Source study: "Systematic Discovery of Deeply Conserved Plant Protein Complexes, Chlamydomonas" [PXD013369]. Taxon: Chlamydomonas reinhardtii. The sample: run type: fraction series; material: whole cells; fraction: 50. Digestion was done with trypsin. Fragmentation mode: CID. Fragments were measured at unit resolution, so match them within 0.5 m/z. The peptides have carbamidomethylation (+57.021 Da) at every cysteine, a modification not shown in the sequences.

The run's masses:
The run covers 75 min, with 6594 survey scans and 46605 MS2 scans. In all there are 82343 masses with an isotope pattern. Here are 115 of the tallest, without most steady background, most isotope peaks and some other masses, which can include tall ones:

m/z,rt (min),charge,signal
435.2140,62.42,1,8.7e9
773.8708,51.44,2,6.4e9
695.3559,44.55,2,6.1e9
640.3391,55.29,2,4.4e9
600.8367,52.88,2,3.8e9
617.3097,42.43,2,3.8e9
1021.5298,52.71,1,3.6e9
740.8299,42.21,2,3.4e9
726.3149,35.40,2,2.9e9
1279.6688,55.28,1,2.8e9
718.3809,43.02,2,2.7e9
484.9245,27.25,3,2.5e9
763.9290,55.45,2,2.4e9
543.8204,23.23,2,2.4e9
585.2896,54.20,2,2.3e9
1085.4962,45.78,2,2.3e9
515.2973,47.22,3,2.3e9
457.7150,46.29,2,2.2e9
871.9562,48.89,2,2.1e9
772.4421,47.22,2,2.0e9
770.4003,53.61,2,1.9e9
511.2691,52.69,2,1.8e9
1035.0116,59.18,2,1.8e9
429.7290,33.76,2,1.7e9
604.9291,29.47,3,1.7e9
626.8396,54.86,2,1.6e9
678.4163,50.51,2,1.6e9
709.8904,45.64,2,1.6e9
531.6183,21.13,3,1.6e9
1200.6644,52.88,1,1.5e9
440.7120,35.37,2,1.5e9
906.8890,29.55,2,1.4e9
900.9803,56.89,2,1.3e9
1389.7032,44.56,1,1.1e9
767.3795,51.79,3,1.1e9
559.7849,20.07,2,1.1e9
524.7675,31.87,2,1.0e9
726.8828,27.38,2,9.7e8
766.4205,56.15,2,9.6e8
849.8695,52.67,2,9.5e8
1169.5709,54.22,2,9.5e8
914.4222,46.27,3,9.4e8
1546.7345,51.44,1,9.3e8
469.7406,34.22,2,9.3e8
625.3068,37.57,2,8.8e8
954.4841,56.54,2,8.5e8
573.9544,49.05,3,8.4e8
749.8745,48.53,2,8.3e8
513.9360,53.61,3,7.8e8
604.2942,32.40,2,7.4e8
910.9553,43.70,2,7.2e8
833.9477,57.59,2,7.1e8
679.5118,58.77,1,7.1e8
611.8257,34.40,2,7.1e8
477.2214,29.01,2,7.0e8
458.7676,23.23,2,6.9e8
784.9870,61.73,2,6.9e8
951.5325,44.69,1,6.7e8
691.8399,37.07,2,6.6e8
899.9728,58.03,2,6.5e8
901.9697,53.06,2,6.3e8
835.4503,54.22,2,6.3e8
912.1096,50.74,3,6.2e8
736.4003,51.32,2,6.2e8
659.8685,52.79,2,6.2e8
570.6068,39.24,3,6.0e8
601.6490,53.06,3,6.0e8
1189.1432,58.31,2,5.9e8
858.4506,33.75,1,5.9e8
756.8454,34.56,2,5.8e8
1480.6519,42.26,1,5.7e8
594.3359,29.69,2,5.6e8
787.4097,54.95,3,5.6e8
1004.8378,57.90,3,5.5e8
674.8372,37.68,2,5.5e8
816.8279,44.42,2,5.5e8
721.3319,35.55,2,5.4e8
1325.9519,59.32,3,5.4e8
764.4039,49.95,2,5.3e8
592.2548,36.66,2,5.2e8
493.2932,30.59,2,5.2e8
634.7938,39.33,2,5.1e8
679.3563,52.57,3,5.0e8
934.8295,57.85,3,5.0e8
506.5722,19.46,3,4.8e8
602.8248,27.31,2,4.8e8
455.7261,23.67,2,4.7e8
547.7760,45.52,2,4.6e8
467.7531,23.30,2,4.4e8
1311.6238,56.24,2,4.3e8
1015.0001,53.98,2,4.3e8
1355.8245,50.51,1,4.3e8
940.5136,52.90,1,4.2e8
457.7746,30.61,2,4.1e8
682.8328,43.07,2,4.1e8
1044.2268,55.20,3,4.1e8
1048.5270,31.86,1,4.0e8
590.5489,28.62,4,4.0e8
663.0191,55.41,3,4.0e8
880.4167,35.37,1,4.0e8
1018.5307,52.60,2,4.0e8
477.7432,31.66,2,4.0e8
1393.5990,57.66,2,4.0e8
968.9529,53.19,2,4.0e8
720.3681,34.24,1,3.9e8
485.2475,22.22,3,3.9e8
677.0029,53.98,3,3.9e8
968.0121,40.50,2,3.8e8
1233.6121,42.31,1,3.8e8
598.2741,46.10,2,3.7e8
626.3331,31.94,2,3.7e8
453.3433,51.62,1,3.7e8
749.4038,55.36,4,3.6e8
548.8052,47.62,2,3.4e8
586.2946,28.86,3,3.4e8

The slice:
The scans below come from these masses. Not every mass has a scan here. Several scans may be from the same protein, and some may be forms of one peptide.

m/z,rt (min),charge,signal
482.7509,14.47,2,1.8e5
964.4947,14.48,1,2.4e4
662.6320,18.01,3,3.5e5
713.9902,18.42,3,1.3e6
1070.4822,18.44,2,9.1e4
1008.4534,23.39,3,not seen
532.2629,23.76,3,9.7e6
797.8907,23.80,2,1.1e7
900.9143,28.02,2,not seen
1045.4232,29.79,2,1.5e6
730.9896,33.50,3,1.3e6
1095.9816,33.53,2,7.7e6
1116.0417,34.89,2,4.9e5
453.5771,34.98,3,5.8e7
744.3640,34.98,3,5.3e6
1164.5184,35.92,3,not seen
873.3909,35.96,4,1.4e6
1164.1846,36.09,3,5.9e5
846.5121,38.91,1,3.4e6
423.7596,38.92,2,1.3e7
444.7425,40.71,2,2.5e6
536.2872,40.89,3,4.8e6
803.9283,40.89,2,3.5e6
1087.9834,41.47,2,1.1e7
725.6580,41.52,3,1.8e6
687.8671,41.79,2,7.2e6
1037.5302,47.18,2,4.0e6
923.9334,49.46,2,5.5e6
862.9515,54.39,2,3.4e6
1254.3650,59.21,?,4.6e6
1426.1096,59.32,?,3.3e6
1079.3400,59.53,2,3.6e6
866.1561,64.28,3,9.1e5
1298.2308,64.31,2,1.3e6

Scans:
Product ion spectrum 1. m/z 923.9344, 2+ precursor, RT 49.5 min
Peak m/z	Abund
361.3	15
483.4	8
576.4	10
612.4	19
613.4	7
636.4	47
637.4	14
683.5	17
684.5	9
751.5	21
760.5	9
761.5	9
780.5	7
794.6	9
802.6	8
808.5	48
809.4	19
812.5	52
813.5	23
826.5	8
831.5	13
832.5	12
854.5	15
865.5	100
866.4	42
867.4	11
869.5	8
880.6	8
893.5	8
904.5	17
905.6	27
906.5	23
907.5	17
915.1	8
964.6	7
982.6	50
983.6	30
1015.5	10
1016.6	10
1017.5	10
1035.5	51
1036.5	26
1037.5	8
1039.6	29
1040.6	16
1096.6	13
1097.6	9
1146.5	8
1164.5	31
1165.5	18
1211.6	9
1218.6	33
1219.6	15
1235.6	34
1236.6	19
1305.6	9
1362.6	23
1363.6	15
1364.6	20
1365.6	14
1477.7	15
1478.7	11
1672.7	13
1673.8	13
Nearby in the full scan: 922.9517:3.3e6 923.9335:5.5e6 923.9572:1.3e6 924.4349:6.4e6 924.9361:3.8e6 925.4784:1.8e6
Sequences that fit:
1. GAAAVLEAELGGGDCDSVR [99%]
Source protein: ATP-dependent Clp protease ATP-binding subunit CLPT3, chloroplastic (CLPT3, A8ID95)
Annotation:
m/z 361.3: y3
m/z 483.4: b6
m/z 612.4: b7
m/z 613.4: b7 iso1
m/z 636.4: y5
m/z 637.4: y5 iso1
m/z 683.5: b8
m/z 684.5: b8 iso1
m/z 751.5: y6
m/z 794.6: b9-H2O
m/z 808.5: y7
m/z 809.4: y7 iso1
m/z 812.5: b9
m/z 813.5: b9 iso1
m/z 865.5: y8
m/z 866.4: y8 iso1
m/z 904.5: y9-H2O
m/z 915.1: precursor-H2O(2+)
m/z 964.6: b11-H2O
m/z 982.6: b11
m/z 983.6: b11 iso1
m/z 1035.5: y10
m/z 1036.5: y10 iso1
m/z 1039.6: b12
m/z 1040.6: b12 iso1
m/z 1096.6: b13
m/z 1097.6: b13 iso1
m/z 1164.5: y11
m/z 1165.5: y11 iso1
m/z 1211.6: b14
m/z 1218.6: y12-NH3
m/z 1219.6: y12-NH3 iso1
m/z 1235.6: y12
m/z 1236.6: y12 iso1
m/z 1364.6: y13
m/z 1365.6: y13 iso1
m/z 1477.7: y14
m/z 1478.7: y14 iso1
m/z 1672.7: b18
m/z 1673.8: b18 iso1

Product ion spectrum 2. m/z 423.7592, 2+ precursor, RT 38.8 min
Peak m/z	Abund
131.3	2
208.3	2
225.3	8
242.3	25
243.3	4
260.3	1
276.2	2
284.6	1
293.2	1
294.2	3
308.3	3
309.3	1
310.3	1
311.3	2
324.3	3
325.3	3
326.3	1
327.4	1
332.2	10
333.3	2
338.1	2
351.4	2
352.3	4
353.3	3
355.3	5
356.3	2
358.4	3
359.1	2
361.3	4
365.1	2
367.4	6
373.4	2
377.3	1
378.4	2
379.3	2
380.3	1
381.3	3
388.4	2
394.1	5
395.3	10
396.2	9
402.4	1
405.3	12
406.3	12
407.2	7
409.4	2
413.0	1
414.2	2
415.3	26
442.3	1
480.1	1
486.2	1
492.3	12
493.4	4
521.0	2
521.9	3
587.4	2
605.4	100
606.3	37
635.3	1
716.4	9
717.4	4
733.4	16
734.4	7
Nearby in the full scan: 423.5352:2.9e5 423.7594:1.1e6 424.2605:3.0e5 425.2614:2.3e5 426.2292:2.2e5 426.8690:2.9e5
Sequences that fit:
1. IQLMTLK [99%]
Source protein: Uncharacterized protein (CHLRE_10g450450v5, A0A2K3DB52)
Annotation:
m/z 225.3: b2-NH3
m/z 242.3: b2 or y2-H2O
m/z 355.3: b3
m/z 361.3: y3
m/z 367.4: y6(2+)
m/z 492.3: y4
m/z 493.4: y4 iso1
m/z 605.4: y5
m/z 606.3: y5 iso1
m/z 716.4: y6-NH3
m/z 717.4: y6-NH3 iso1
m/z 733.4: y6
m/z 734.4: y6 iso1

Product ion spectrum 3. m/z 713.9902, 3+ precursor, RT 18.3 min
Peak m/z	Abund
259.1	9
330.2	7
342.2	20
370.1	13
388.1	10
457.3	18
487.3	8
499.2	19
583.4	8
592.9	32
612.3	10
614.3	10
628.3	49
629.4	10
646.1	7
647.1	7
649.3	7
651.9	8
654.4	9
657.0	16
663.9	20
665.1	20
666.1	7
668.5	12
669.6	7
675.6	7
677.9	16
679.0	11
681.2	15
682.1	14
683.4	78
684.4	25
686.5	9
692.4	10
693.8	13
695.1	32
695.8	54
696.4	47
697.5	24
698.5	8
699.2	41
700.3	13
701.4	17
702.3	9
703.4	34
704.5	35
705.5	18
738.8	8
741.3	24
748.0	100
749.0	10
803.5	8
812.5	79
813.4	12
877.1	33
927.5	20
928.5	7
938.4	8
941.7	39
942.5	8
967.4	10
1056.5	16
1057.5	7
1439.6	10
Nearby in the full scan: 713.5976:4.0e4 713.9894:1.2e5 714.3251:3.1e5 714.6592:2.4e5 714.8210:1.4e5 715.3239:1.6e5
Sequences that fit:
1. EEEEEAPAAKEDEPEPAAAK [99%]
Source protein: Uncharacterized protein (CHLRE_10g450450v5, A0A2K3DB52)
Annotation:
m/z 259.1: b2
m/z 342.2: y4-H2O or y7(2+)
m/z 370.1: b3-H2O
m/z 388.1: b3
m/z 457.3: y5
m/z 499.2: b4-H2O or y15(3+)
m/z 592.9: y11(2+)
m/z 628.3: y12(2+) or y18(3+)
m/z 646.1: b5
m/z 663.9: y13(2+)
m/z 683.4: y7
m/z 684.4: y7 iso1
m/z 699.2: b6-H2O
m/z 700.3: b6-H2O iso1
m/z 703.4: y14-H2O(2+)
m/z 748.0: y15(2+)
m/z 803.5: y16-H2O(2+)
m/z 812.5: y8 or y16(2+)
m/z 877.1: y17(2+)
m/z 927.5: y9
m/z 928.5: y9 iso1
m/z 938.4: b9-H2O
m/z 941.7: y18(2+)
m/z 1056.5: y10
m/z 1057.5: y10 iso1
m/z 1439.6: b13-H2O

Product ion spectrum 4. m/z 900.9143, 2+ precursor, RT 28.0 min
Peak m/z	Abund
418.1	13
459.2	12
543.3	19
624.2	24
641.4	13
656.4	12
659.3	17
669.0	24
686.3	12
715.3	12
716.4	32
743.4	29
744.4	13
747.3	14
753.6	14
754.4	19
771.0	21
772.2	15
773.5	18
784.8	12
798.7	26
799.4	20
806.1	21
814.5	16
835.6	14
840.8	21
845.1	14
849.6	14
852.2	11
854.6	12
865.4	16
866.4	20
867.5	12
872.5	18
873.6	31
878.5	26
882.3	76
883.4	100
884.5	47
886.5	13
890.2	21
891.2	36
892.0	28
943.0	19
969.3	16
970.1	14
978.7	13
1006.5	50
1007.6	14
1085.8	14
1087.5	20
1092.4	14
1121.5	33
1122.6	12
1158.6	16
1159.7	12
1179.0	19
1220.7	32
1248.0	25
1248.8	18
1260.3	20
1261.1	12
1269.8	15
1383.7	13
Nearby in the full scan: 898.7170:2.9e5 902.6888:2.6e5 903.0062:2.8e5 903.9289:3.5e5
Sequences that fit:
1. MTNAYVDKMTQEQGGK [99%]
Source protein: Uncharacterized protein (CHLRE_10g450450v5, A0A2K3DB52)
Annotation:
m/z 418.1: b4
m/z 747.3: y7
m/z 835.6: y15(2+)
m/z 878.5: y8
m/z 892.0: precursor-H2O(2+)
m/z 1006.5: y9
m/z 1007.6: y9 iso1
m/z 1121.5: y10
m/z 1122.6: y10 iso1
m/z 1220.7: y11
m/z 1383.7: y12

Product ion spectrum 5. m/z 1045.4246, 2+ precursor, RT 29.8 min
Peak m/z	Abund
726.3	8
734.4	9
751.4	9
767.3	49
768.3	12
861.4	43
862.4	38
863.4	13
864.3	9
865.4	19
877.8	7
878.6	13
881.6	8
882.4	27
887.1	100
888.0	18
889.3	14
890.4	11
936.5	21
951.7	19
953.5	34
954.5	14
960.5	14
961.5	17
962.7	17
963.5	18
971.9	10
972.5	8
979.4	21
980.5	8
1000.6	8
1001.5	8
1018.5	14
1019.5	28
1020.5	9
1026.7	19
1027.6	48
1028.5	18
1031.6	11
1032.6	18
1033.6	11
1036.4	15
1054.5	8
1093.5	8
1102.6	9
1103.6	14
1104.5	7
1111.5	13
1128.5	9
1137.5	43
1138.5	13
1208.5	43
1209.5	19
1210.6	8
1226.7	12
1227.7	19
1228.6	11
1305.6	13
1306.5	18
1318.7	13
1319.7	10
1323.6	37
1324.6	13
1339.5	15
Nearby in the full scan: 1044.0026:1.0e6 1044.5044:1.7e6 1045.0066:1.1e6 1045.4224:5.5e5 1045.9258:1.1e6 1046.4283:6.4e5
Sequences that fit:
1. QAHQNTAMATGPDPDDEYE [99%]
Source protein: ATP-dependent Clp protease ATP-binding subunit CLPT3, chloroplastic (CLPT3, A8ID95)
Annotation:
m/z 734.4: b7-NH3
m/z 751.4: b7
m/z 767.3: y6
m/z 768.3: y6 iso1
m/z 865.4: b8-NH3
m/z 882.4: b8 or y7
m/z 936.5: b9-NH3
m/z 953.5: b9
m/z 954.5: b9 iso1
m/z 979.4: y8
m/z 980.5: y8 iso1
m/z 1054.5: b10
m/z 1093.5: b11-H2O
m/z 1111.5: b11
m/z 1137.5: y10
m/z 1138.5: y10 iso1
m/z 1208.5: y11
m/z 1209.5: y11 iso1
m/z 1305.6: b13-H2O
m/z 1306.5: b13-NH3
m/z 1323.6: b13
m/z 1324.6: b13 iso1
m/z 1339.5: y12

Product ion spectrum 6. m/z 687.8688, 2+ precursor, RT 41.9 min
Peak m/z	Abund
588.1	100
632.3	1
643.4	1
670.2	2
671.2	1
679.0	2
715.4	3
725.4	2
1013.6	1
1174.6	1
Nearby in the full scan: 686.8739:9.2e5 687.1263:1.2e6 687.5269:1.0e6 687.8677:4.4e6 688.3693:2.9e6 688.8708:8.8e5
Sequences that fit:
1. SIPPEAATVFNTK [60%]
Source protein: Uncharacterized protein (CHLRE_10g450450v5, A0A2K3DB52), if the peptide is right
Annotation:
m/z 588.1: y11(2+)
m/z 679.0: precursor-H2O(2+)
m/z 1013.6: b10

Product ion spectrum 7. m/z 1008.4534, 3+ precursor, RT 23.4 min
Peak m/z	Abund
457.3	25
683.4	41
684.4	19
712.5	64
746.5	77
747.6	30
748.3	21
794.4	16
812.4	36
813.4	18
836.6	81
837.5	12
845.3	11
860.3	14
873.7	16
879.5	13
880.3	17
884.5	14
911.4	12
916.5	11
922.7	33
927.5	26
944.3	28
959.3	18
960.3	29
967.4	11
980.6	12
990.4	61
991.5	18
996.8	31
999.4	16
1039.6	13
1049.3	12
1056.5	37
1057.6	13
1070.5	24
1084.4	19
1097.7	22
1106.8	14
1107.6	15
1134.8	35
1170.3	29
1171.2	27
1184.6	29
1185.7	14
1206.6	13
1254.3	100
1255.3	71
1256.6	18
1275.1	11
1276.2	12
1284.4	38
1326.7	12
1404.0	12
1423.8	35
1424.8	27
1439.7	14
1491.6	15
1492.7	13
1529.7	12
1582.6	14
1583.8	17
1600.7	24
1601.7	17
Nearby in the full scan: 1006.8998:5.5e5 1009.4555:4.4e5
Relative to scan 3, this peptide measures about 883.39 Da heavier. Shared peaks include that scan's y5, y7, y9, y10 and y15(2+). Shifted by that mass: that scan's b5 to 1529.7 (b13 here).
Sequences that fit:
1. EEEEPAAKEEEEEAPAAKEDEPEPAAAK [99%]
Source protein: Uncharacterized protein (CHLRE_10g450450v5, A0A2K3DB52)
Annotation:
m/z 457.3: y5
m/z 683.4: y7
m/z 684.4: y7 iso1
m/z 712.5: y14(2+)
m/z 748.3: y15(2+)
m/z 794.4: y8-H2O
m/z 812.4: y8 or y16(2+)
m/z 836.6: y24(3+)
m/z 879.5: y25(3+)
m/z 884.5: b8
m/z 911.4: b17-H2O(2+)
m/z 922.7: y26(3+)
m/z 927.5: y9
m/z 1049.3: b19(2+)
m/z 1056.5: y10
m/z 1057.6: y10 iso1
m/z 1070.5: y20(2+)
m/z 1097.7: b20-H2O(2+)
m/z 1106.8: b20(2+)
m/z 1134.8: y21(2+)
m/z 1170.3: y22(2+)
m/z 1184.6: y11
m/z 1185.7: y11 iso1
m/z 1254.3: y24(2+)
m/z 1275.1: b23-H2O(2+)
m/z 1284.4: b23(2+)
m/z 1326.7: y13
m/z 1404.0: b26(2+)
m/z 1423.8: y14
m/z 1424.8: y14 iso1
m/z 1529.7: b13
m/z 1600.7: b14
m/z 1601.7: b14 iso1

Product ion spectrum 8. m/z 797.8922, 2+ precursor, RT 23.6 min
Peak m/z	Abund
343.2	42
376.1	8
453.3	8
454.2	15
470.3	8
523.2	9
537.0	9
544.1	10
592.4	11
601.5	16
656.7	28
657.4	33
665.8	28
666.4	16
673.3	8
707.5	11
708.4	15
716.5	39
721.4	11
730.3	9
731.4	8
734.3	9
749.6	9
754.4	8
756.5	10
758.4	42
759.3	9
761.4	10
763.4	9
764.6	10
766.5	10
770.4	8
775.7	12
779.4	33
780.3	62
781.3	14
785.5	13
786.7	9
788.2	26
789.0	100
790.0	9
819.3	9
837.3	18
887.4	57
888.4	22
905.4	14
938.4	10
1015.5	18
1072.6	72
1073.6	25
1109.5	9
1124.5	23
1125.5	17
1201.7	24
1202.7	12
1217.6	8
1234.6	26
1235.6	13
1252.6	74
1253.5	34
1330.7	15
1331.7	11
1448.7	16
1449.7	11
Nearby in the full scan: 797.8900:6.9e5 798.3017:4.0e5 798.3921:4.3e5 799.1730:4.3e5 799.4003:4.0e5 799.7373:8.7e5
Sequences that fit:
1. YTEEGKETWQPVK [99%]
Source protein: Uncharacterized protein (CHLRE_10g450450v5, A0A2K3DB52)
Annotation:
m/z 343.2: y3
m/z 376.1: b3-H2O
m/z 453.3: y4-H2O
m/z 454.2: y4-NH3
m/z 523.2: b4
m/z 537.0: y9(2+)
m/z 601.5: y10(2+)
m/z 657.4: y5
m/z 665.8: y11(2+)
m/z 708.4: b6
m/z 716.5: y12(2+)
m/z 758.4: y6
m/z 759.3: y6 iso1
m/z 789.0: precursor-H2O(2+)
m/z 819.3: b7-H2O
m/z 837.3: b7
m/z 887.4: y7
m/z 888.4: y7 iso1
m/z 938.4: b8
m/z 1015.5: y8
m/z 1072.6: y9
m/z 1073.6: y9 iso1
m/z 1124.5: b9
m/z 1125.5: b9 iso1
m/z 1201.7: y10
m/z 1202.7: y10 iso1
m/z 1234.6: b10-H2O
m/z 1235.6: b10-H2O iso1
m/z 1252.6: b10
m/z 1253.5: b10 iso1
m/z 1330.7: y11
m/z 1331.7: y11 iso1
m/z 1448.7: b12
m/z 1449.7: b12 iso1

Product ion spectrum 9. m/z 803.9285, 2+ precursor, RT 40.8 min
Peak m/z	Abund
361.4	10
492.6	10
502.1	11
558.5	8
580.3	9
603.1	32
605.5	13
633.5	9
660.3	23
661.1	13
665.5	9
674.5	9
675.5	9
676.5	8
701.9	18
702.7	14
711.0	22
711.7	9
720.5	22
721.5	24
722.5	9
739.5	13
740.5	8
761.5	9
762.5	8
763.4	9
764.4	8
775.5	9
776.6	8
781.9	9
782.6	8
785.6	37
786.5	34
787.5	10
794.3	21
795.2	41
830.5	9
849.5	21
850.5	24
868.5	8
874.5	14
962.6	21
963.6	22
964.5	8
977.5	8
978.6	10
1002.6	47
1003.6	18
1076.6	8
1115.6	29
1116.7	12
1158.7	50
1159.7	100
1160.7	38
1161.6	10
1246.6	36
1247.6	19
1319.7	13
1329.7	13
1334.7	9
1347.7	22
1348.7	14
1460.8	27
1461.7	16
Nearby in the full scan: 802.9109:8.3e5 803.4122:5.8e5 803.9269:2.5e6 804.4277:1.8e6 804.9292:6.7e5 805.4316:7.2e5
Relative to scan 2, the neutral mass is about 760.34 Da heavier. The peaks in common include that scan's y3 and y5. Moved by the same mass: scan 2's b3 to 1115.6 (b10 here).
Sequences that fit:
1. SVTDSDRIQLMTLK [99%]
Source protein: Uncharacterized protein (CHLRE_10g450450v5, A0A2K3DB52)
Annotation:
m/z 361.4: y3
m/z 502.1: y8(2+) or b9(2+)
m/z 558.5: b10(2+)
m/z 603.1: y10(2+)
m/z 605.5: y5
m/z 660.3: y11(2+)
m/z 674.5: b12(2+)
m/z 711.0: y12(2+)
m/z 761.5: b7
m/z 795.2: precursor-H2O(2+)
m/z 874.5: b8
m/z 1002.6: y8
m/z 1003.6: y8 iso1
m/z 1115.6: b10
m/z 1116.7: b10 iso1
m/z 1246.6: b11
m/z 1247.6: b11 iso1
m/z 1319.7: y11
m/z 1329.7: b12-H2O
m/z 1347.7: b12
m/z 1348.7: b12 iso1
m/z 1460.8: b13
m/z 1461.7: b13 iso1

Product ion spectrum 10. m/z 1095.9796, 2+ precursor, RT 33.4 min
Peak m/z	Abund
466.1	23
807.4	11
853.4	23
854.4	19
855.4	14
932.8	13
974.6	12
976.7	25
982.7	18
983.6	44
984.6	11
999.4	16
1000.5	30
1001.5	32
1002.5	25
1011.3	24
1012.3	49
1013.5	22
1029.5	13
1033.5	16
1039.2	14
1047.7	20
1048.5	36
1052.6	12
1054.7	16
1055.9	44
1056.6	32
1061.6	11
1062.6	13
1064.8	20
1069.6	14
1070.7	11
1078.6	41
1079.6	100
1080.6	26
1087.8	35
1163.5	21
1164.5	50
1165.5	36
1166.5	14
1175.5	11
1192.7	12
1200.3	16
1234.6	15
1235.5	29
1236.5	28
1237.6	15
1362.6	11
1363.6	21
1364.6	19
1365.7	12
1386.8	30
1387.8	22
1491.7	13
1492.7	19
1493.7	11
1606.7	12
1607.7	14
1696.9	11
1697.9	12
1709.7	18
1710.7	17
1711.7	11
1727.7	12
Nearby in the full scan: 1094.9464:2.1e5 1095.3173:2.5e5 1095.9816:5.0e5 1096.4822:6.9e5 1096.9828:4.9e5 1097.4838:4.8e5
Sequences that fit:
1. QVTQEDQQAYM[Oxidation]CNLYQR [90%]
Source protein: Uncharacterized protein (CHLRE_10g450450v5, A0A2K3DB52)
Annotation:
m/z 466.1: y3
m/z 853.4: y6
m/z 982.7: y15(2+)
m/z 1000.5: y7
m/z 1011.3: b9-NH3
m/z 1163.5: y8
m/z 1234.6: y9
m/z 1362.6: y10

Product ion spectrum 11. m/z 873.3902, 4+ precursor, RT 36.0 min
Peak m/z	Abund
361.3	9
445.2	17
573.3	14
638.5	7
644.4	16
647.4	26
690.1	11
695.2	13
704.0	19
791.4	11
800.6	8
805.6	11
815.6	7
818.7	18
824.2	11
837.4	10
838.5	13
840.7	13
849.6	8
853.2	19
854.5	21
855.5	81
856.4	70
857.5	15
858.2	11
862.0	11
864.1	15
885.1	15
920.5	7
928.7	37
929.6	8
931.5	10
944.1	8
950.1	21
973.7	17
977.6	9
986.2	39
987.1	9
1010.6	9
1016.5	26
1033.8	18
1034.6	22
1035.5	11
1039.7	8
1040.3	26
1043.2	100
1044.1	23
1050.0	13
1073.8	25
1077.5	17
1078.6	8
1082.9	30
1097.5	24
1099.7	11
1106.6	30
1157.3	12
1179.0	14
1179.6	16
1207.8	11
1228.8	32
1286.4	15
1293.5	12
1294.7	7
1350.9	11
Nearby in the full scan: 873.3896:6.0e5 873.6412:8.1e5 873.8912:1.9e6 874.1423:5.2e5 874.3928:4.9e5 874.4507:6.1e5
Sequences that fit:
1. SNAAGEHPDVVTDINDSPEAHAEVDEM[Oxidation]AQAQAR [99%]
Source protein: Uncharacterized protein (CHLRE_10g450450v5, A0A2K3DB52)
Annotation:
m/z 445.2: y4
m/z 573.3: y5
m/z 638.5: b13-H2O(2+)
m/z 644.4: y6
m/z 647.4: b13(2+)
m/z 704.0: b14(2+)
m/z 791.4: y7
m/z 805.6: y22(3+)
m/z 818.7: b16(2+)
m/z 862.0: b17(2+)
m/z 885.1: y16(2+)
m/z 920.5: y8
m/z 928.7: y17(2+)
m/z 986.2: y18(2+)
m/z 1010.6: b20(2+)
m/z 1043.2: y19(2+)
m/z 1050.0: y29(3+)
m/z 1073.8: y30(3+)
m/z 1077.5: b11
m/z 1078.6: b11 iso1
m/z 1097.5: y31(3+)
m/z 1099.7: y20(2+)
m/z 1157.3: y21(2+)
m/z 1179.0: b23(2+)
m/z 1207.8: y22(2+)
m/z 1228.8: b24(2+)
m/z 1286.4: b25(2+)
m/z 1293.5: b13
m/z 1294.7: b13 iso1
m/z 1350.9: b26(2+)

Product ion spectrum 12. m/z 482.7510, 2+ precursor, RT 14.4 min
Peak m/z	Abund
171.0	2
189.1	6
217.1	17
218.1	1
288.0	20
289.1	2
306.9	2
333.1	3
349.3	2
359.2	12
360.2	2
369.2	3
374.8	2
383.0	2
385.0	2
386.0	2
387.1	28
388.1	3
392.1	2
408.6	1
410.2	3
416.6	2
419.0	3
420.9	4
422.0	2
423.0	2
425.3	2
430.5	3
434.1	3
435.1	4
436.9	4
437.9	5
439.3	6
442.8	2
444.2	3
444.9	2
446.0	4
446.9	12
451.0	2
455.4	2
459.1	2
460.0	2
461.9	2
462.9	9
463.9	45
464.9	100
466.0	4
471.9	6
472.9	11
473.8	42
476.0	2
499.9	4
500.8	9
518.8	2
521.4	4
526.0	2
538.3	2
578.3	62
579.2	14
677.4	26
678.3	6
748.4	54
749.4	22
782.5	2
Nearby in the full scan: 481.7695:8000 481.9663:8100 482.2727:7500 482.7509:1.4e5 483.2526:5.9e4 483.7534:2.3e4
Sequences that fit:
1. SEAVGSTSVK [99%]
Source protein: Uncharacterized protein (CHLRE_10g450450v5, A0A2K3DB52)
Annotation:
m/z 189.1: a2
m/z 217.1: b2
m/z 288.0: b3
m/z 333.1: y3
m/z 359.2: a4
m/z 369.2: b4-H2O
m/z 374.8: y8(2+)
m/z 387.1: b4
m/z 388.1: b4 iso1
m/z 439.3: y9(2+)
m/z 444.2: b5
m/z 473.8: precursor-H2O(2+)
m/z 521.4: y5
m/z 578.3: y6
m/z 579.2: y6 iso1
m/z 677.4: y7
m/z 678.3: y7 iso1
m/z 748.4: y8
m/z 749.4: y8 iso1

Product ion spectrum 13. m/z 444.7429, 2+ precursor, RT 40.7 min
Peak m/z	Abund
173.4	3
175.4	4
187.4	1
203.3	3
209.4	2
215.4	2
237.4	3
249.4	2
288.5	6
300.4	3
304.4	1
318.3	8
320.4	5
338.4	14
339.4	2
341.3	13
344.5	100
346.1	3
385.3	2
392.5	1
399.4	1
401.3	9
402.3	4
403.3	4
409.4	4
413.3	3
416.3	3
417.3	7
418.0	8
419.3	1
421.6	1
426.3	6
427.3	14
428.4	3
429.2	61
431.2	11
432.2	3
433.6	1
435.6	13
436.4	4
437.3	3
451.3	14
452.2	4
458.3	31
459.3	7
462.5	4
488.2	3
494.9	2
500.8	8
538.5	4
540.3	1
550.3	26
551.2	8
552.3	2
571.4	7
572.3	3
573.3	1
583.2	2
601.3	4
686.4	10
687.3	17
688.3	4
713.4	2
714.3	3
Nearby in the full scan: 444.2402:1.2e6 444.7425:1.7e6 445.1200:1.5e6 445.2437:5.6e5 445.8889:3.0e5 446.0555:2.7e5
Sequences that fit:
1. DSDLGLLR [99%]
Source protein: ATP-dependent Clp protease ATP-binding subunit CLPT3, chloroplastic (CLPT3, A8ID95)
Annotation:
m/z 318.3: b3
m/z 401.3: y3
m/z 402.3: y3 iso1
m/z 413.3: b4-H2O
m/z 431.2: b4
m/z 432.2: b4 iso1
m/z 435.6: precursor-H2O(2+)
m/z 458.3: y4
m/z 459.3: y4 iso1
m/z 488.2: b5
m/z 571.4: y5
m/z 572.3: y5 iso1
m/z 601.3: b6
m/z 686.4: y6
m/z 714.3: b7

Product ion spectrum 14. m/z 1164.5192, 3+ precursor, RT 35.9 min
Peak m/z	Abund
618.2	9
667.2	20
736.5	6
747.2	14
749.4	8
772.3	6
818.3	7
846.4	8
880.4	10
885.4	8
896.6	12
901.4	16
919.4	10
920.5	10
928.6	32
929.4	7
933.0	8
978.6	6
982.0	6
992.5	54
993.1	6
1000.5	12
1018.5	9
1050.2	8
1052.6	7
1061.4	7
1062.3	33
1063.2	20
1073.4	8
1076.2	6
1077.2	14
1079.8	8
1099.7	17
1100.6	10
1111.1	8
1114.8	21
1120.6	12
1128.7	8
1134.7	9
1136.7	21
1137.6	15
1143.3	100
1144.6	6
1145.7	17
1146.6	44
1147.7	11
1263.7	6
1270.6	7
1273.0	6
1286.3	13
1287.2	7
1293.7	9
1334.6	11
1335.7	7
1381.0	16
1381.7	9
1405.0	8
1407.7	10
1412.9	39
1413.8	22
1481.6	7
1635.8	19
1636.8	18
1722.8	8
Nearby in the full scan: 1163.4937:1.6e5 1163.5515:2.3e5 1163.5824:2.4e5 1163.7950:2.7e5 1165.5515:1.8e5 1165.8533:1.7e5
Sequences that fit:
1. SNAAGEHPDVVTDINDSPEAHAEVDEM[Oxidation]AQAQAR with an M+1 precursor [90%]
Source protein: Uncharacterized protein (CHLRE_10g450450v5, A0A2K3DB52)
Annotation:
m/z 667.2: b7
m/z 736.5: y13(2+)
m/z 818.3: b16(2+)
m/z 901.4: b18-H2O(2+)
m/z 919.4: y17-H2O(2+)
m/z 928.6: y17(2+)
m/z 978.6: b10
m/z 1099.7: y20(2+)
m/z 1114.8: b22(2+)
m/z 1134.7: y10
m/z 1263.7: y11
m/z 1286.3: b25(2+)
m/z 1293.7: b13
m/z 1334.6: y12
m/z 1335.7: y12 iso1
m/z 1412.9: y26(2+)
m/z 1481.6: y27(2+)
m/z 1635.8: b16
m/z 1636.8: b16 iso1
m/z 1722.8: b17

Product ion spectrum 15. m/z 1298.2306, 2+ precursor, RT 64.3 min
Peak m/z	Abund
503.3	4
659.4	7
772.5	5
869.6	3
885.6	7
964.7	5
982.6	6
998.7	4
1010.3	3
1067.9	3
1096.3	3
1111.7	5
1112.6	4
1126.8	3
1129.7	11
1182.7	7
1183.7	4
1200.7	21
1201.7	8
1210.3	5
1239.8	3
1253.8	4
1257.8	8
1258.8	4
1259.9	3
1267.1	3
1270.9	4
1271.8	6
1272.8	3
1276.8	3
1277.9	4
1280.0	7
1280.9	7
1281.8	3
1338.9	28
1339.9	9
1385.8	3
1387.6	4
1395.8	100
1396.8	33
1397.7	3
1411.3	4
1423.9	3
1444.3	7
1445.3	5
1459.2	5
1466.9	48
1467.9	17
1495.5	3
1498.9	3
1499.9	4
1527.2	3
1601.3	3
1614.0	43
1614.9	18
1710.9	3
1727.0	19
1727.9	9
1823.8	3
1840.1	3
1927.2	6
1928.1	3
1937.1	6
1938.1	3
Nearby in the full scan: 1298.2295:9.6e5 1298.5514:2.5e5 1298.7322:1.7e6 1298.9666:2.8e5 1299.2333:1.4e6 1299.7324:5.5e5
Sequences that fit:
1. EQAVLQSLLFAGPDQLLLGVLAGSR [99%]
Source protein: ATP-dependent Clp protease ATP-binding subunit CLPT3, chloroplastic (CLPT3, A8ID95)
Annotation:
m/z 503.3: y5
m/z 659.4: y7
m/z 772.5: y8
m/z 869.6: b8
m/z 885.6: y9
m/z 964.7: b9-H2O
m/z 982.6: b9
m/z 998.7: y10
m/z 1111.7: b10-H2O
m/z 1126.8: y11
m/z 1129.7: b10
m/z 1182.7: b11-H2O
m/z 1200.7: b11
m/z 1201.7: b11 iso1
m/z 1239.8: b12-H2O
m/z 1257.8: b12
m/z 1258.8: b12 iso1
m/z 1338.9: y13
m/z 1339.9: y13 iso1
m/z 1395.8: y14
m/z 1396.8: y14 iso1
m/z 1466.9: y15
m/z 1467.9: y15 iso1
m/z 1614.0: y16
m/z 1614.9: y16 iso1
m/z 1710.9: b16
m/z 1727.0: y17
m/z 1727.9: y17 iso1
m/z 1840.1: y18
m/z 1927.2: y19
m/z 1928.1: y19 iso1
m/z 1937.1: b18
m/z 1938.1: b18 iso1

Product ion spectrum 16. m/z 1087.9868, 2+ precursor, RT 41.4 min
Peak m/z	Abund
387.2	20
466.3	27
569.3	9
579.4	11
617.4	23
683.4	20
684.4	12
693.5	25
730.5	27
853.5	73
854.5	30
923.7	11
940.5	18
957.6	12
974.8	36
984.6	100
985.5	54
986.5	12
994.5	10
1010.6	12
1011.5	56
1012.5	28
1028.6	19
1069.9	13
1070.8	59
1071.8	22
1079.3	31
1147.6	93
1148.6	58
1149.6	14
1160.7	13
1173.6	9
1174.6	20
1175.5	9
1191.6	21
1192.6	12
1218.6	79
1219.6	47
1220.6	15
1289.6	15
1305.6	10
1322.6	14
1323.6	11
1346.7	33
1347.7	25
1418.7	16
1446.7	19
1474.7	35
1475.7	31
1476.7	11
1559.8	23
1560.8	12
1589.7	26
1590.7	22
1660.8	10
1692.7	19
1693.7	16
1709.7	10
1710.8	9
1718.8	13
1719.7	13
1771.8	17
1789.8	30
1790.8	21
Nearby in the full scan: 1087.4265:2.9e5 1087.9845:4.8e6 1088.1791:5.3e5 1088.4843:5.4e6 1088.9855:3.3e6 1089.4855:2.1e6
Against scan 10, this peptide measures about 15.99 Da lighter. The peaks in common include that scan's y3 and y6. Moved by the same mass, divided by the ion's charge: scan 10's y7 to 984.6, y8 to 1147.6, y9 to 1218.6, y10 to 1346.7, y15(2+) to 974.8.
Sequences that fit:
1. QVTQEDQQAYMCNLYQR [99%]
Source protein: Uncharacterized protein (CHLRE_10g450450v5, A0A2K3DB52)
Annotation:
m/z 466.3: y3
m/z 569.3: b5-NH3
m/z 579.4: y4
m/z 683.4: b6-H2O
m/z 693.5: y5
m/z 853.5: y6
m/z 854.5: y6 iso1
m/z 940.5: b8-NH3
m/z 957.6: b8
m/z 974.8: y15(2+)
m/z 984.6: y7
m/z 985.5: y7 iso1
m/z 1010.6: b9-H2O
m/z 1011.5: b9-NH3
m/z 1012.5: b9-NH3 iso1
m/z 1028.6: b9
m/z 1079.3: precursor-H2O(2+)
m/z 1147.6: y8
m/z 1148.6: y8 iso1
m/z 1173.6: b10-H2O
m/z 1174.6: b10-NH3
m/z 1175.5: b10-NH3 iso1
m/z 1191.6: b10
m/z 1192.6: b10 iso1
m/z 1218.6: y9
m/z 1219.6: y9 iso1
m/z 1305.6: b11-NH3
m/z 1322.6: b11
m/z 1323.6: b11 iso1
m/z 1346.7: y10
m/z 1347.7: y10 iso1
m/z 1474.7: y11
m/z 1475.7: y11 iso1
m/z 1589.7: y12
m/z 1590.7: y12 iso1
m/z 1692.7: b14-NH3
m/z 1693.7: b14-NH3 iso1
m/z 1709.7: b14
m/z 1710.8: b14 iso1
m/z 1718.8: y13
m/z 1719.7: y13 iso1

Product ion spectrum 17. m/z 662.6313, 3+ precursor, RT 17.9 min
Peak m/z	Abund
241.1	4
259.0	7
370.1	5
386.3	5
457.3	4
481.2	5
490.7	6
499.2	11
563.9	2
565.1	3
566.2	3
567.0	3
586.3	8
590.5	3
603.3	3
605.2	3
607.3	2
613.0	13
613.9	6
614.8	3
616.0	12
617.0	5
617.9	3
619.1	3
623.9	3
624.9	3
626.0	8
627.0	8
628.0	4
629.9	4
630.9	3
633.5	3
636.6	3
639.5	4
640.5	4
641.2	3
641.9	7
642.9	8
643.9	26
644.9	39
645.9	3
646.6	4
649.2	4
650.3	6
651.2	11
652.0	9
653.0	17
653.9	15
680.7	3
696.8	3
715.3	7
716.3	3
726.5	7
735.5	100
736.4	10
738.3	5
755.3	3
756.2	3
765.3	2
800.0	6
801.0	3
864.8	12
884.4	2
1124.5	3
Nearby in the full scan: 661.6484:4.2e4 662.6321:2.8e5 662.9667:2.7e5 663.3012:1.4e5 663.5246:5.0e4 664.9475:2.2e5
Relative to scan 7, this peptide measures about 1037.47 Da lighter. The peaks in common include scan 7's b8. Shifted by that mass, divided by the ion's charge: that scan's b23(2+) to 765.3 (b13(2+) here), y14 to 386.3 (y4 here), y21(2+) to 616.0 (y11(2+) here), y22(2+) to 651.2 (y12(2+) here), y24(2+) to 735.5 (y14(2+) here).
Sequences that fit:
1. EEEEPAAKEEEEEAPAAK [99%]
Source protein: Uncharacterized protein (CHLRE_10g450450v5, A0A2K3DB52)
Annotation:
m/z 241.1: b2-H2O
m/z 259.0: b2
m/z 370.1: b3-H2O
m/z 386.3: y4
m/z 457.3: y5
m/z 499.2: b4-H2O
m/z 586.3: y6
m/z 616.0: y11(2+)
m/z 651.2: y12(2+)
m/z 715.3: y7
m/z 716.3: y7 iso1
m/z 735.5: y14(2+)
m/z 738.3: b7-H2O
m/z 756.2: b7
m/z 765.3: b13(2+)
m/z 800.0: y15(2+)
m/z 864.8: y16(2+)
m/z 884.4: b8

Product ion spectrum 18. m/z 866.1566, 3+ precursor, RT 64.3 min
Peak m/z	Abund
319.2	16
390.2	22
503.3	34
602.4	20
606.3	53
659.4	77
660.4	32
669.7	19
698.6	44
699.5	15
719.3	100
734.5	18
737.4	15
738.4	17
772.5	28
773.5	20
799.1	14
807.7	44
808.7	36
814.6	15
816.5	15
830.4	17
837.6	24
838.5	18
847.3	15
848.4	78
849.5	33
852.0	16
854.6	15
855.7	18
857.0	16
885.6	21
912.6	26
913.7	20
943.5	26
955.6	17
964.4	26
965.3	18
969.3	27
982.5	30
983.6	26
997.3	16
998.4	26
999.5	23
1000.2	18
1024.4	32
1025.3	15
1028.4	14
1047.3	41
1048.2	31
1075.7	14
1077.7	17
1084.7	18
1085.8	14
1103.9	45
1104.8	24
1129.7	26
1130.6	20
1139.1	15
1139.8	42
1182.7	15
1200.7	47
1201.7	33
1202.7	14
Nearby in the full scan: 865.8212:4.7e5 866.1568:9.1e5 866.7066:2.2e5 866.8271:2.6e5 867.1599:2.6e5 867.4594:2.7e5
Sequences that fit:
1. EQAVLQSLLFAGPDQLLLGVLAGSR with an M+1 precursor [99%]
Source protein: ATP-dependent Clp protease ATP-binding subunit CLPT3, chloroplastic (CLPT3, A8ID95)
Annotation:
m/z 319.2: y3
m/z 390.2: y4
m/z 503.3: y5
m/z 602.4: y6
m/z 659.4: y7
m/z 660.4: y7 iso1
m/z 698.6: y14(2+)
m/z 738.4: b7-H2O
m/z 772.5: y8
m/z 807.7: y16(2+)
m/z 885.6: y9
m/z 912.6: b17(2+)
m/z 964.4: y19(2+)
m/z 969.3: b18(2+)
m/z 982.5: b9
m/z 1028.4: y20(2+)
m/z 1047.3: b20(2+)
m/z 1084.7: y21(2+)
m/z 1103.9: b21(2+)
m/z 1129.7: b10
m/z 1130.6: b10 iso1
m/z 1139.1: b22(2+)
m/z 1182.7: b11-H2O
m/z 1200.7: b11
m/z 1201.7: b11 iso1

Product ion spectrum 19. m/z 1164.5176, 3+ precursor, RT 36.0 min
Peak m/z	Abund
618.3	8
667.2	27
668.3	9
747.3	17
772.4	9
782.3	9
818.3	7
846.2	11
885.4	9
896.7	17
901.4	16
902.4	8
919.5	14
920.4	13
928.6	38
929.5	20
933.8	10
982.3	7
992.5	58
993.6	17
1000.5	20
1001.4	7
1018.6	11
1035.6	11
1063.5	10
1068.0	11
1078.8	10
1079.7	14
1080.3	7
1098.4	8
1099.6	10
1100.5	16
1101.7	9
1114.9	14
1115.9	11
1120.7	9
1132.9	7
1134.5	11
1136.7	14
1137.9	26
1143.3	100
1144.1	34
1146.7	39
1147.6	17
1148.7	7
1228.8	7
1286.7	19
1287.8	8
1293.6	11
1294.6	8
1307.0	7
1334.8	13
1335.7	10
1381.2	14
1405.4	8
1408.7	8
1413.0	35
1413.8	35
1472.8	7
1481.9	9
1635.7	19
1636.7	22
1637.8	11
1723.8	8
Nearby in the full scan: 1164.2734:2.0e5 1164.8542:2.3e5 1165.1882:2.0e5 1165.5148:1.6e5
Sequences that fit:
1. SNAAGEHPDVVTDIN[Deamidated]DSPEAHAEVDEM[Oxidation]AQAQAR [20%]
2. SN[Deamidated]AAGEHPDVVTDINDSPEAHAEVDEM[Oxidation]AQAQAR [10%]
3. SNAAGEHPDVVTDINDSPEAHAEVDEM[Oxidation]AQAQAR with an M+1 precursor [5%]
Source protein: Uncharacterized protein (CHLRE_10g450450v5, A0A2K3DB52), if the peptide is right
Annotation (best match):
m/z 667.2: b7
m/z 668.3: b7 iso1
m/z 747.3: b8-NH3
m/z 885.4: y16(2+)
m/z 919.5: y17-H2O(2+)
m/z 928.6: y17(2+)
m/z 1035.6: y9
m/z 1079.7: b21(2+)
m/z 1114.9: b22(2+)
m/z 1134.5: y10
m/z 1228.8: b24(2+)
m/z 1286.7: b25(2+)
m/z 1293.6: b13
m/z 1294.6: b13 iso1
m/z 1307.0: y24(2+)
m/z 1334.8: y12
m/z 1335.7: y12 iso1
m/z 1413.0: y26(2+)
m/z 1472.8: y27-H2O(2+)
m/z 1481.9: y27(2+)
m/z 1636.7: b16
m/z 1637.8: b16 iso1
m/z 1723.8: b17

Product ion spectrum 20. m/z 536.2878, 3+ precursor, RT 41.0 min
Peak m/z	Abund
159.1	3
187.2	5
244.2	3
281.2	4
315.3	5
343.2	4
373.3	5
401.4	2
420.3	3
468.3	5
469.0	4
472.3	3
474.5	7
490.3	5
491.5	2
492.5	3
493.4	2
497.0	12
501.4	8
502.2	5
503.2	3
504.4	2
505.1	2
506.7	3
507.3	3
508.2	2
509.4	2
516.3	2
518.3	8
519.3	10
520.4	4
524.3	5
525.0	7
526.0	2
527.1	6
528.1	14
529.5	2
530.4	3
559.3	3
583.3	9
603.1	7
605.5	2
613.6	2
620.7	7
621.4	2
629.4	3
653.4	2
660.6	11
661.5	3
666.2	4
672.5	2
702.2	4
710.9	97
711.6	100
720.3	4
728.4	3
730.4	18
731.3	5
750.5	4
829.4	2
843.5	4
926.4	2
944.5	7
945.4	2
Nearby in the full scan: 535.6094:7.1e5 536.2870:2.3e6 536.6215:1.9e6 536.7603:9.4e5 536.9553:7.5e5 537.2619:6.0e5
Sequences that fit:
1. SVTDSDRIQLMTLK [99%]
Source protein: Uncharacterized protein (CHLRE_10g450450v5, A0A2K3DB52)
Annotation:
m/z 159.1: a2
m/z 187.2: b2
m/z 343.2: y3-H2O
m/z 490.3: b5
m/z 491.5: b5 iso1
m/z 559.3: y9(2+)
m/z 660.6: y11(2+)
m/z 710.9: y12(2+)

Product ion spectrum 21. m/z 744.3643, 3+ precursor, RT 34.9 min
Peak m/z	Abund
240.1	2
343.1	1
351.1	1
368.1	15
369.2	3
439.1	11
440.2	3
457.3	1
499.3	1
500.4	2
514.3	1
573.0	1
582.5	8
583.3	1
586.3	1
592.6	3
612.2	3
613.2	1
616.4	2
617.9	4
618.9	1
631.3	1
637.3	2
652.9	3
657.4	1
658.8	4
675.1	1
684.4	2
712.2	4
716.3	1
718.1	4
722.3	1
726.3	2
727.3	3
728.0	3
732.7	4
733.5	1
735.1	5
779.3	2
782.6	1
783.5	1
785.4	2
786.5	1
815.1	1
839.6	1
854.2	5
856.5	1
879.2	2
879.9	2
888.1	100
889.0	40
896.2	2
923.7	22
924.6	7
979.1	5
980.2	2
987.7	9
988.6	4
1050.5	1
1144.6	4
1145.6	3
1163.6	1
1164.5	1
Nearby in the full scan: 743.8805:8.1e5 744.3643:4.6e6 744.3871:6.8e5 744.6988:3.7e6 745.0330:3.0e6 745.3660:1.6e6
Sequences that fit:
1. EQQAPNESLAPMSVHPPSPSK [90%]
Source protein: Uncharacterized protein (CHLRE_10g450450v5, A0A2K3DB52)
Annotation:
m/z 368.1: b3-H2O
m/z 439.1: b4-H2O
m/z 582.5: y11(2+)
m/z 592.6: y17(3+)
m/z 612.2: y6
m/z 613.2: y6 iso1
m/z 617.9: y12(2+)
m/z 658.8: y19(3+)
m/z 718.1: y14(2+)
m/z 888.1: y17(2+)
m/z 923.7: y18(2+)
m/z 987.7: y19(2+)

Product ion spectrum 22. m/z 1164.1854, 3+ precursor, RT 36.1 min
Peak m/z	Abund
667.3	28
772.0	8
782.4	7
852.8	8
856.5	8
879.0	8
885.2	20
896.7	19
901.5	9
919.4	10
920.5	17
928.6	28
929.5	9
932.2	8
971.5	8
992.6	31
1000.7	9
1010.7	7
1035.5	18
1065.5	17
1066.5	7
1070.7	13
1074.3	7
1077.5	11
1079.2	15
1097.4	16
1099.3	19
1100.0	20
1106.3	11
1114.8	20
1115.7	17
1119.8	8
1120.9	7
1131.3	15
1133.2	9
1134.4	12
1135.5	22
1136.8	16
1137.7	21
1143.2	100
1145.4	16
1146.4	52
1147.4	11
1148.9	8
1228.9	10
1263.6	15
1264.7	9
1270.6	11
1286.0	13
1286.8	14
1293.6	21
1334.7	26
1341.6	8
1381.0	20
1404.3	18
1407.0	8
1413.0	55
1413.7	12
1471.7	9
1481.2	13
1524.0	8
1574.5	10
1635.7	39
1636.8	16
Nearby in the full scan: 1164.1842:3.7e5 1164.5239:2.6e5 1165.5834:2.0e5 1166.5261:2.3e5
The same neutral mass as scan 11, at another charge and at about the same time. Shared peaks include that scan's b13, b20(2+), b24(2+), b25(2+), y8, y16(2+), y17(2+) and y20(2+).
Sequences that fit:
1. SNAAGEHPDVVTDINDSPEAHAEVDEM[Oxidation]AQAQAR [99%]
Source protein: Uncharacterized protein (CHLRE_10g450450v5, A0A2K3DB52)
Annotation:
m/z 667.3: b7
m/z 772.0: y14(2+) or y21(3+)
m/z 885.2: y16(2+)
m/z 920.5: y8
m/z 928.6: y17(2+)
m/z 1010.7: b20(2+)
m/z 1035.5: y9
m/z 1077.5: b11
m/z 1079.2: b21(2+)
m/z 1100.0: y20(2+)
m/z 1114.8: b22(2+)
m/z 1134.4: y10
m/z 1135.5: y32(3+)
m/z 1228.9: b24(2+)
m/z 1263.6: y11
m/z 1264.7: y11 iso1
m/z 1286.0: b25(2+)
m/z 1293.6: b13
m/z 1334.7: y12
m/z 1341.6: b26-H2O(2+)
m/z 1413.0: y26(2+)
m/z 1471.7: y13
m/z 1481.2: y27(2+)
m/z 1524.0: b29(2+)
m/z 1574.5: y29(2+)
m/z 1635.7: b16
m/z 1636.8: b16 iso1

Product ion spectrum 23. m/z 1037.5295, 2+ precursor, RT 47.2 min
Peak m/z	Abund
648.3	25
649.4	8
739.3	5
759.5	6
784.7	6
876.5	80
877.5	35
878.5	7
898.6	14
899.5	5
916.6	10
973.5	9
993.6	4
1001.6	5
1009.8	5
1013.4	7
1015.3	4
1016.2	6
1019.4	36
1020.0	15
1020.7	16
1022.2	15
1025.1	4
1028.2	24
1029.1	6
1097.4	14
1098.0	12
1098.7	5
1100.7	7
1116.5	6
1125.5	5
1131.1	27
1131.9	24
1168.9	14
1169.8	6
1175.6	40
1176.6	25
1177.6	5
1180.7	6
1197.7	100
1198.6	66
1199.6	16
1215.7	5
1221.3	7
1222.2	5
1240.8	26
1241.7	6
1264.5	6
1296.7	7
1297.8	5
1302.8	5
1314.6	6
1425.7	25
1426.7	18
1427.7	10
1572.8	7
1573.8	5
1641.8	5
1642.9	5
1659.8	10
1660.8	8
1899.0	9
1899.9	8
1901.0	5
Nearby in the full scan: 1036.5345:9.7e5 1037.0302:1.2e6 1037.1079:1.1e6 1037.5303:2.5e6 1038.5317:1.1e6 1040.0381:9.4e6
Sequences that fit:
1. LQGSGWLRPSDVEFSPAAR with an M+1 precursor [99%]
Source protein: ATP-dependent Clp protease ATP-binding subunit CLPT3, chloroplastic (CLPT3, A8ID95)
Annotation:
m/z 648.3: y6
m/z 649.4: y6 iso1
m/z 759.5: y7-H2O
m/z 876.5: y8
m/z 877.5: y8 iso1
m/z 898.6: b8
m/z 899.5: b8 iso1
m/z 916.6: y17(2+)
m/z 973.5: y9-H2O
m/z 1028.2: precursor-H2O(2+)
m/z 1175.6: y11
m/z 1176.6: y11 iso1
m/z 1180.7: b11-NH3
m/z 1197.7: b11
m/z 1198.6: b11 iso1
m/z 1296.7: b12
m/z 1297.8: b12 iso1
m/z 1314.6: y12-NH3
m/z 1425.7: b13
m/z 1572.8: b14
m/z 1573.8: b14 iso1
m/z 1641.8: b15-H2O
m/z 1659.8: b15
m/z 1660.8: b15 iso1
m/z 1899.0: b18
m/z 1899.9: b18 iso1

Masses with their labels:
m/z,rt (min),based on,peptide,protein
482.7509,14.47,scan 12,SEAVGSTSVK,Uncharacterized protein (A0A2K3DB52)
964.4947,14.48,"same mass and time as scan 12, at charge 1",SEAVGSTSVK,Uncharacterized protein (A0A2K3DB52)
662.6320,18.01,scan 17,EEEEPAAKEEEEEAPAAK,Uncharacterized protein (A0A2K3DB52)
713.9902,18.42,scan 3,EEEEEAPAAKEDEPEPAAAK,Uncharacterized protein (A0A2K3DB52)
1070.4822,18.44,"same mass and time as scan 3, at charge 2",EEEEEAPAAKEDEPEPAAAK,Uncharacterized protein (A0A2K3DB52)
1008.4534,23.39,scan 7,EEEEPAAKEEEEEAPAAKEDEPEPAAAK,Uncharacterized protein (A0A2K3DB52)
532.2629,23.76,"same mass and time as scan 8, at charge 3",YTEEGKETWQPVK,Uncharacterized protein (A0A2K3DB52)
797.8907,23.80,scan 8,YTEEGKETWQPVK,Uncharacterized protein (A0A2K3DB52)
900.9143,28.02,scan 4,MTNAYVDKMTQEQGGK,Uncharacterized protein (A0A2K3DB52)
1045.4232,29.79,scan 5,QAHQNTAMATGPDPDDEYE,CLPT3
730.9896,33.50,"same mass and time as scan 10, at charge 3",QVTQEDQQAYM[Oxidation]CNLYQR,Uncharacterized protein (A0A2K3DB52)
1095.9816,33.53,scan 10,QVTQEDQQAYM[Oxidation]CNLYQR,Uncharacterized protein (A0A2K3DB52)
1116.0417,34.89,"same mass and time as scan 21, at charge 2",EQQAPNESLAPMSVHPPSPSK,Uncharacterized protein (A0A2K3DB52)
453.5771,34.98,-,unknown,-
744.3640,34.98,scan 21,EQQAPNESLAPMSVHPPSPSK,Uncharacterized protein (A0A2K3DB52)
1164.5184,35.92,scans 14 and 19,SNAAGEHPDVVTDINDSPEAHAEVDEM[Oxidation]AQAQAR with an M+1 precursor,Uncharacterized protein (A0A2K3DB52)
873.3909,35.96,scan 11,SNAAGEHPDVVTDINDSPEAHAEVDEM[Oxidation]AQAQAR,Uncharacterized protein (A0A2K3DB52)
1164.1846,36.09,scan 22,SNAAGEHPDVVTDINDSPEAHAEVDEM[Oxidation]AQAQAR,Uncharacterized protein (A0A2K3DB52)
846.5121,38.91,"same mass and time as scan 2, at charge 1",IQLMTLK,Uncharacterized protein (A0A2K3DB52)
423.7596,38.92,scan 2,IQLMTLK,Uncharacterized protein (A0A2K3DB52)
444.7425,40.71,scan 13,DSDLGLLR,CLPT3
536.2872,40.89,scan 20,SVTDSDRIQLMTLK,Uncharacterized protein (A0A2K3DB52)
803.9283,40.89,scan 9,SVTDSDRIQLMTLK,Uncharacterized protein (A0A2K3DB52)
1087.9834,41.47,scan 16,QVTQEDQQAYMCNLYQR,Uncharacterized protein (A0A2K3DB52)
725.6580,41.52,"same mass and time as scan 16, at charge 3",QVTQEDQQAYMCNLYQR,Uncharacterized protein (A0A2K3DB52)
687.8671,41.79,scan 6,SIPPEAATVFNTK (uncertain),"Uncharacterized protein (A0A2K3DB52), if the peptide is right"
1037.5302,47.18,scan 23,LQGSGWLRPSDVEFSPAAR with an M+1 precursor,CLPT3
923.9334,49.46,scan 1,GAAAVLEAELGGGDCDSVR,CLPT3
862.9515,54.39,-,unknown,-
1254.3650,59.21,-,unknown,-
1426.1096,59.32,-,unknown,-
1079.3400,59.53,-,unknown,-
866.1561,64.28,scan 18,EQAVLQSLLFAGPDQLLLGVLAGSR with an M+1 precursor,CLPT3
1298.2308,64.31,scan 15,EQAVLQSLLFAGPDQLLLGVLAGSR,CLPT3

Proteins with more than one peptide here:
- Scans 1, 5, 13, 15, 18 and 23: 5 peptides of ATP-dependent Clp protease ATP-binding subunit CLPT3, chloroplastic (CLPT3, A8ID95). These scans cover residues 61-85, 91-109, 123-141, 212-219 and 285-303 of its 303 residues.
- Scans 2, 3, 4, 7, 8, 9, 10, 11, 12, 14, 16, 17, 20, 21 and 22: 11 peptides of Uncharacterized protein (CHLRE_10g450450v5, A0A2K3DB52). These scans cover residues 121-148, 213-222, 275-307, 354-374, 406-421 and 455-498 of its 524 residues. Scans 6 and 19 may belong here too.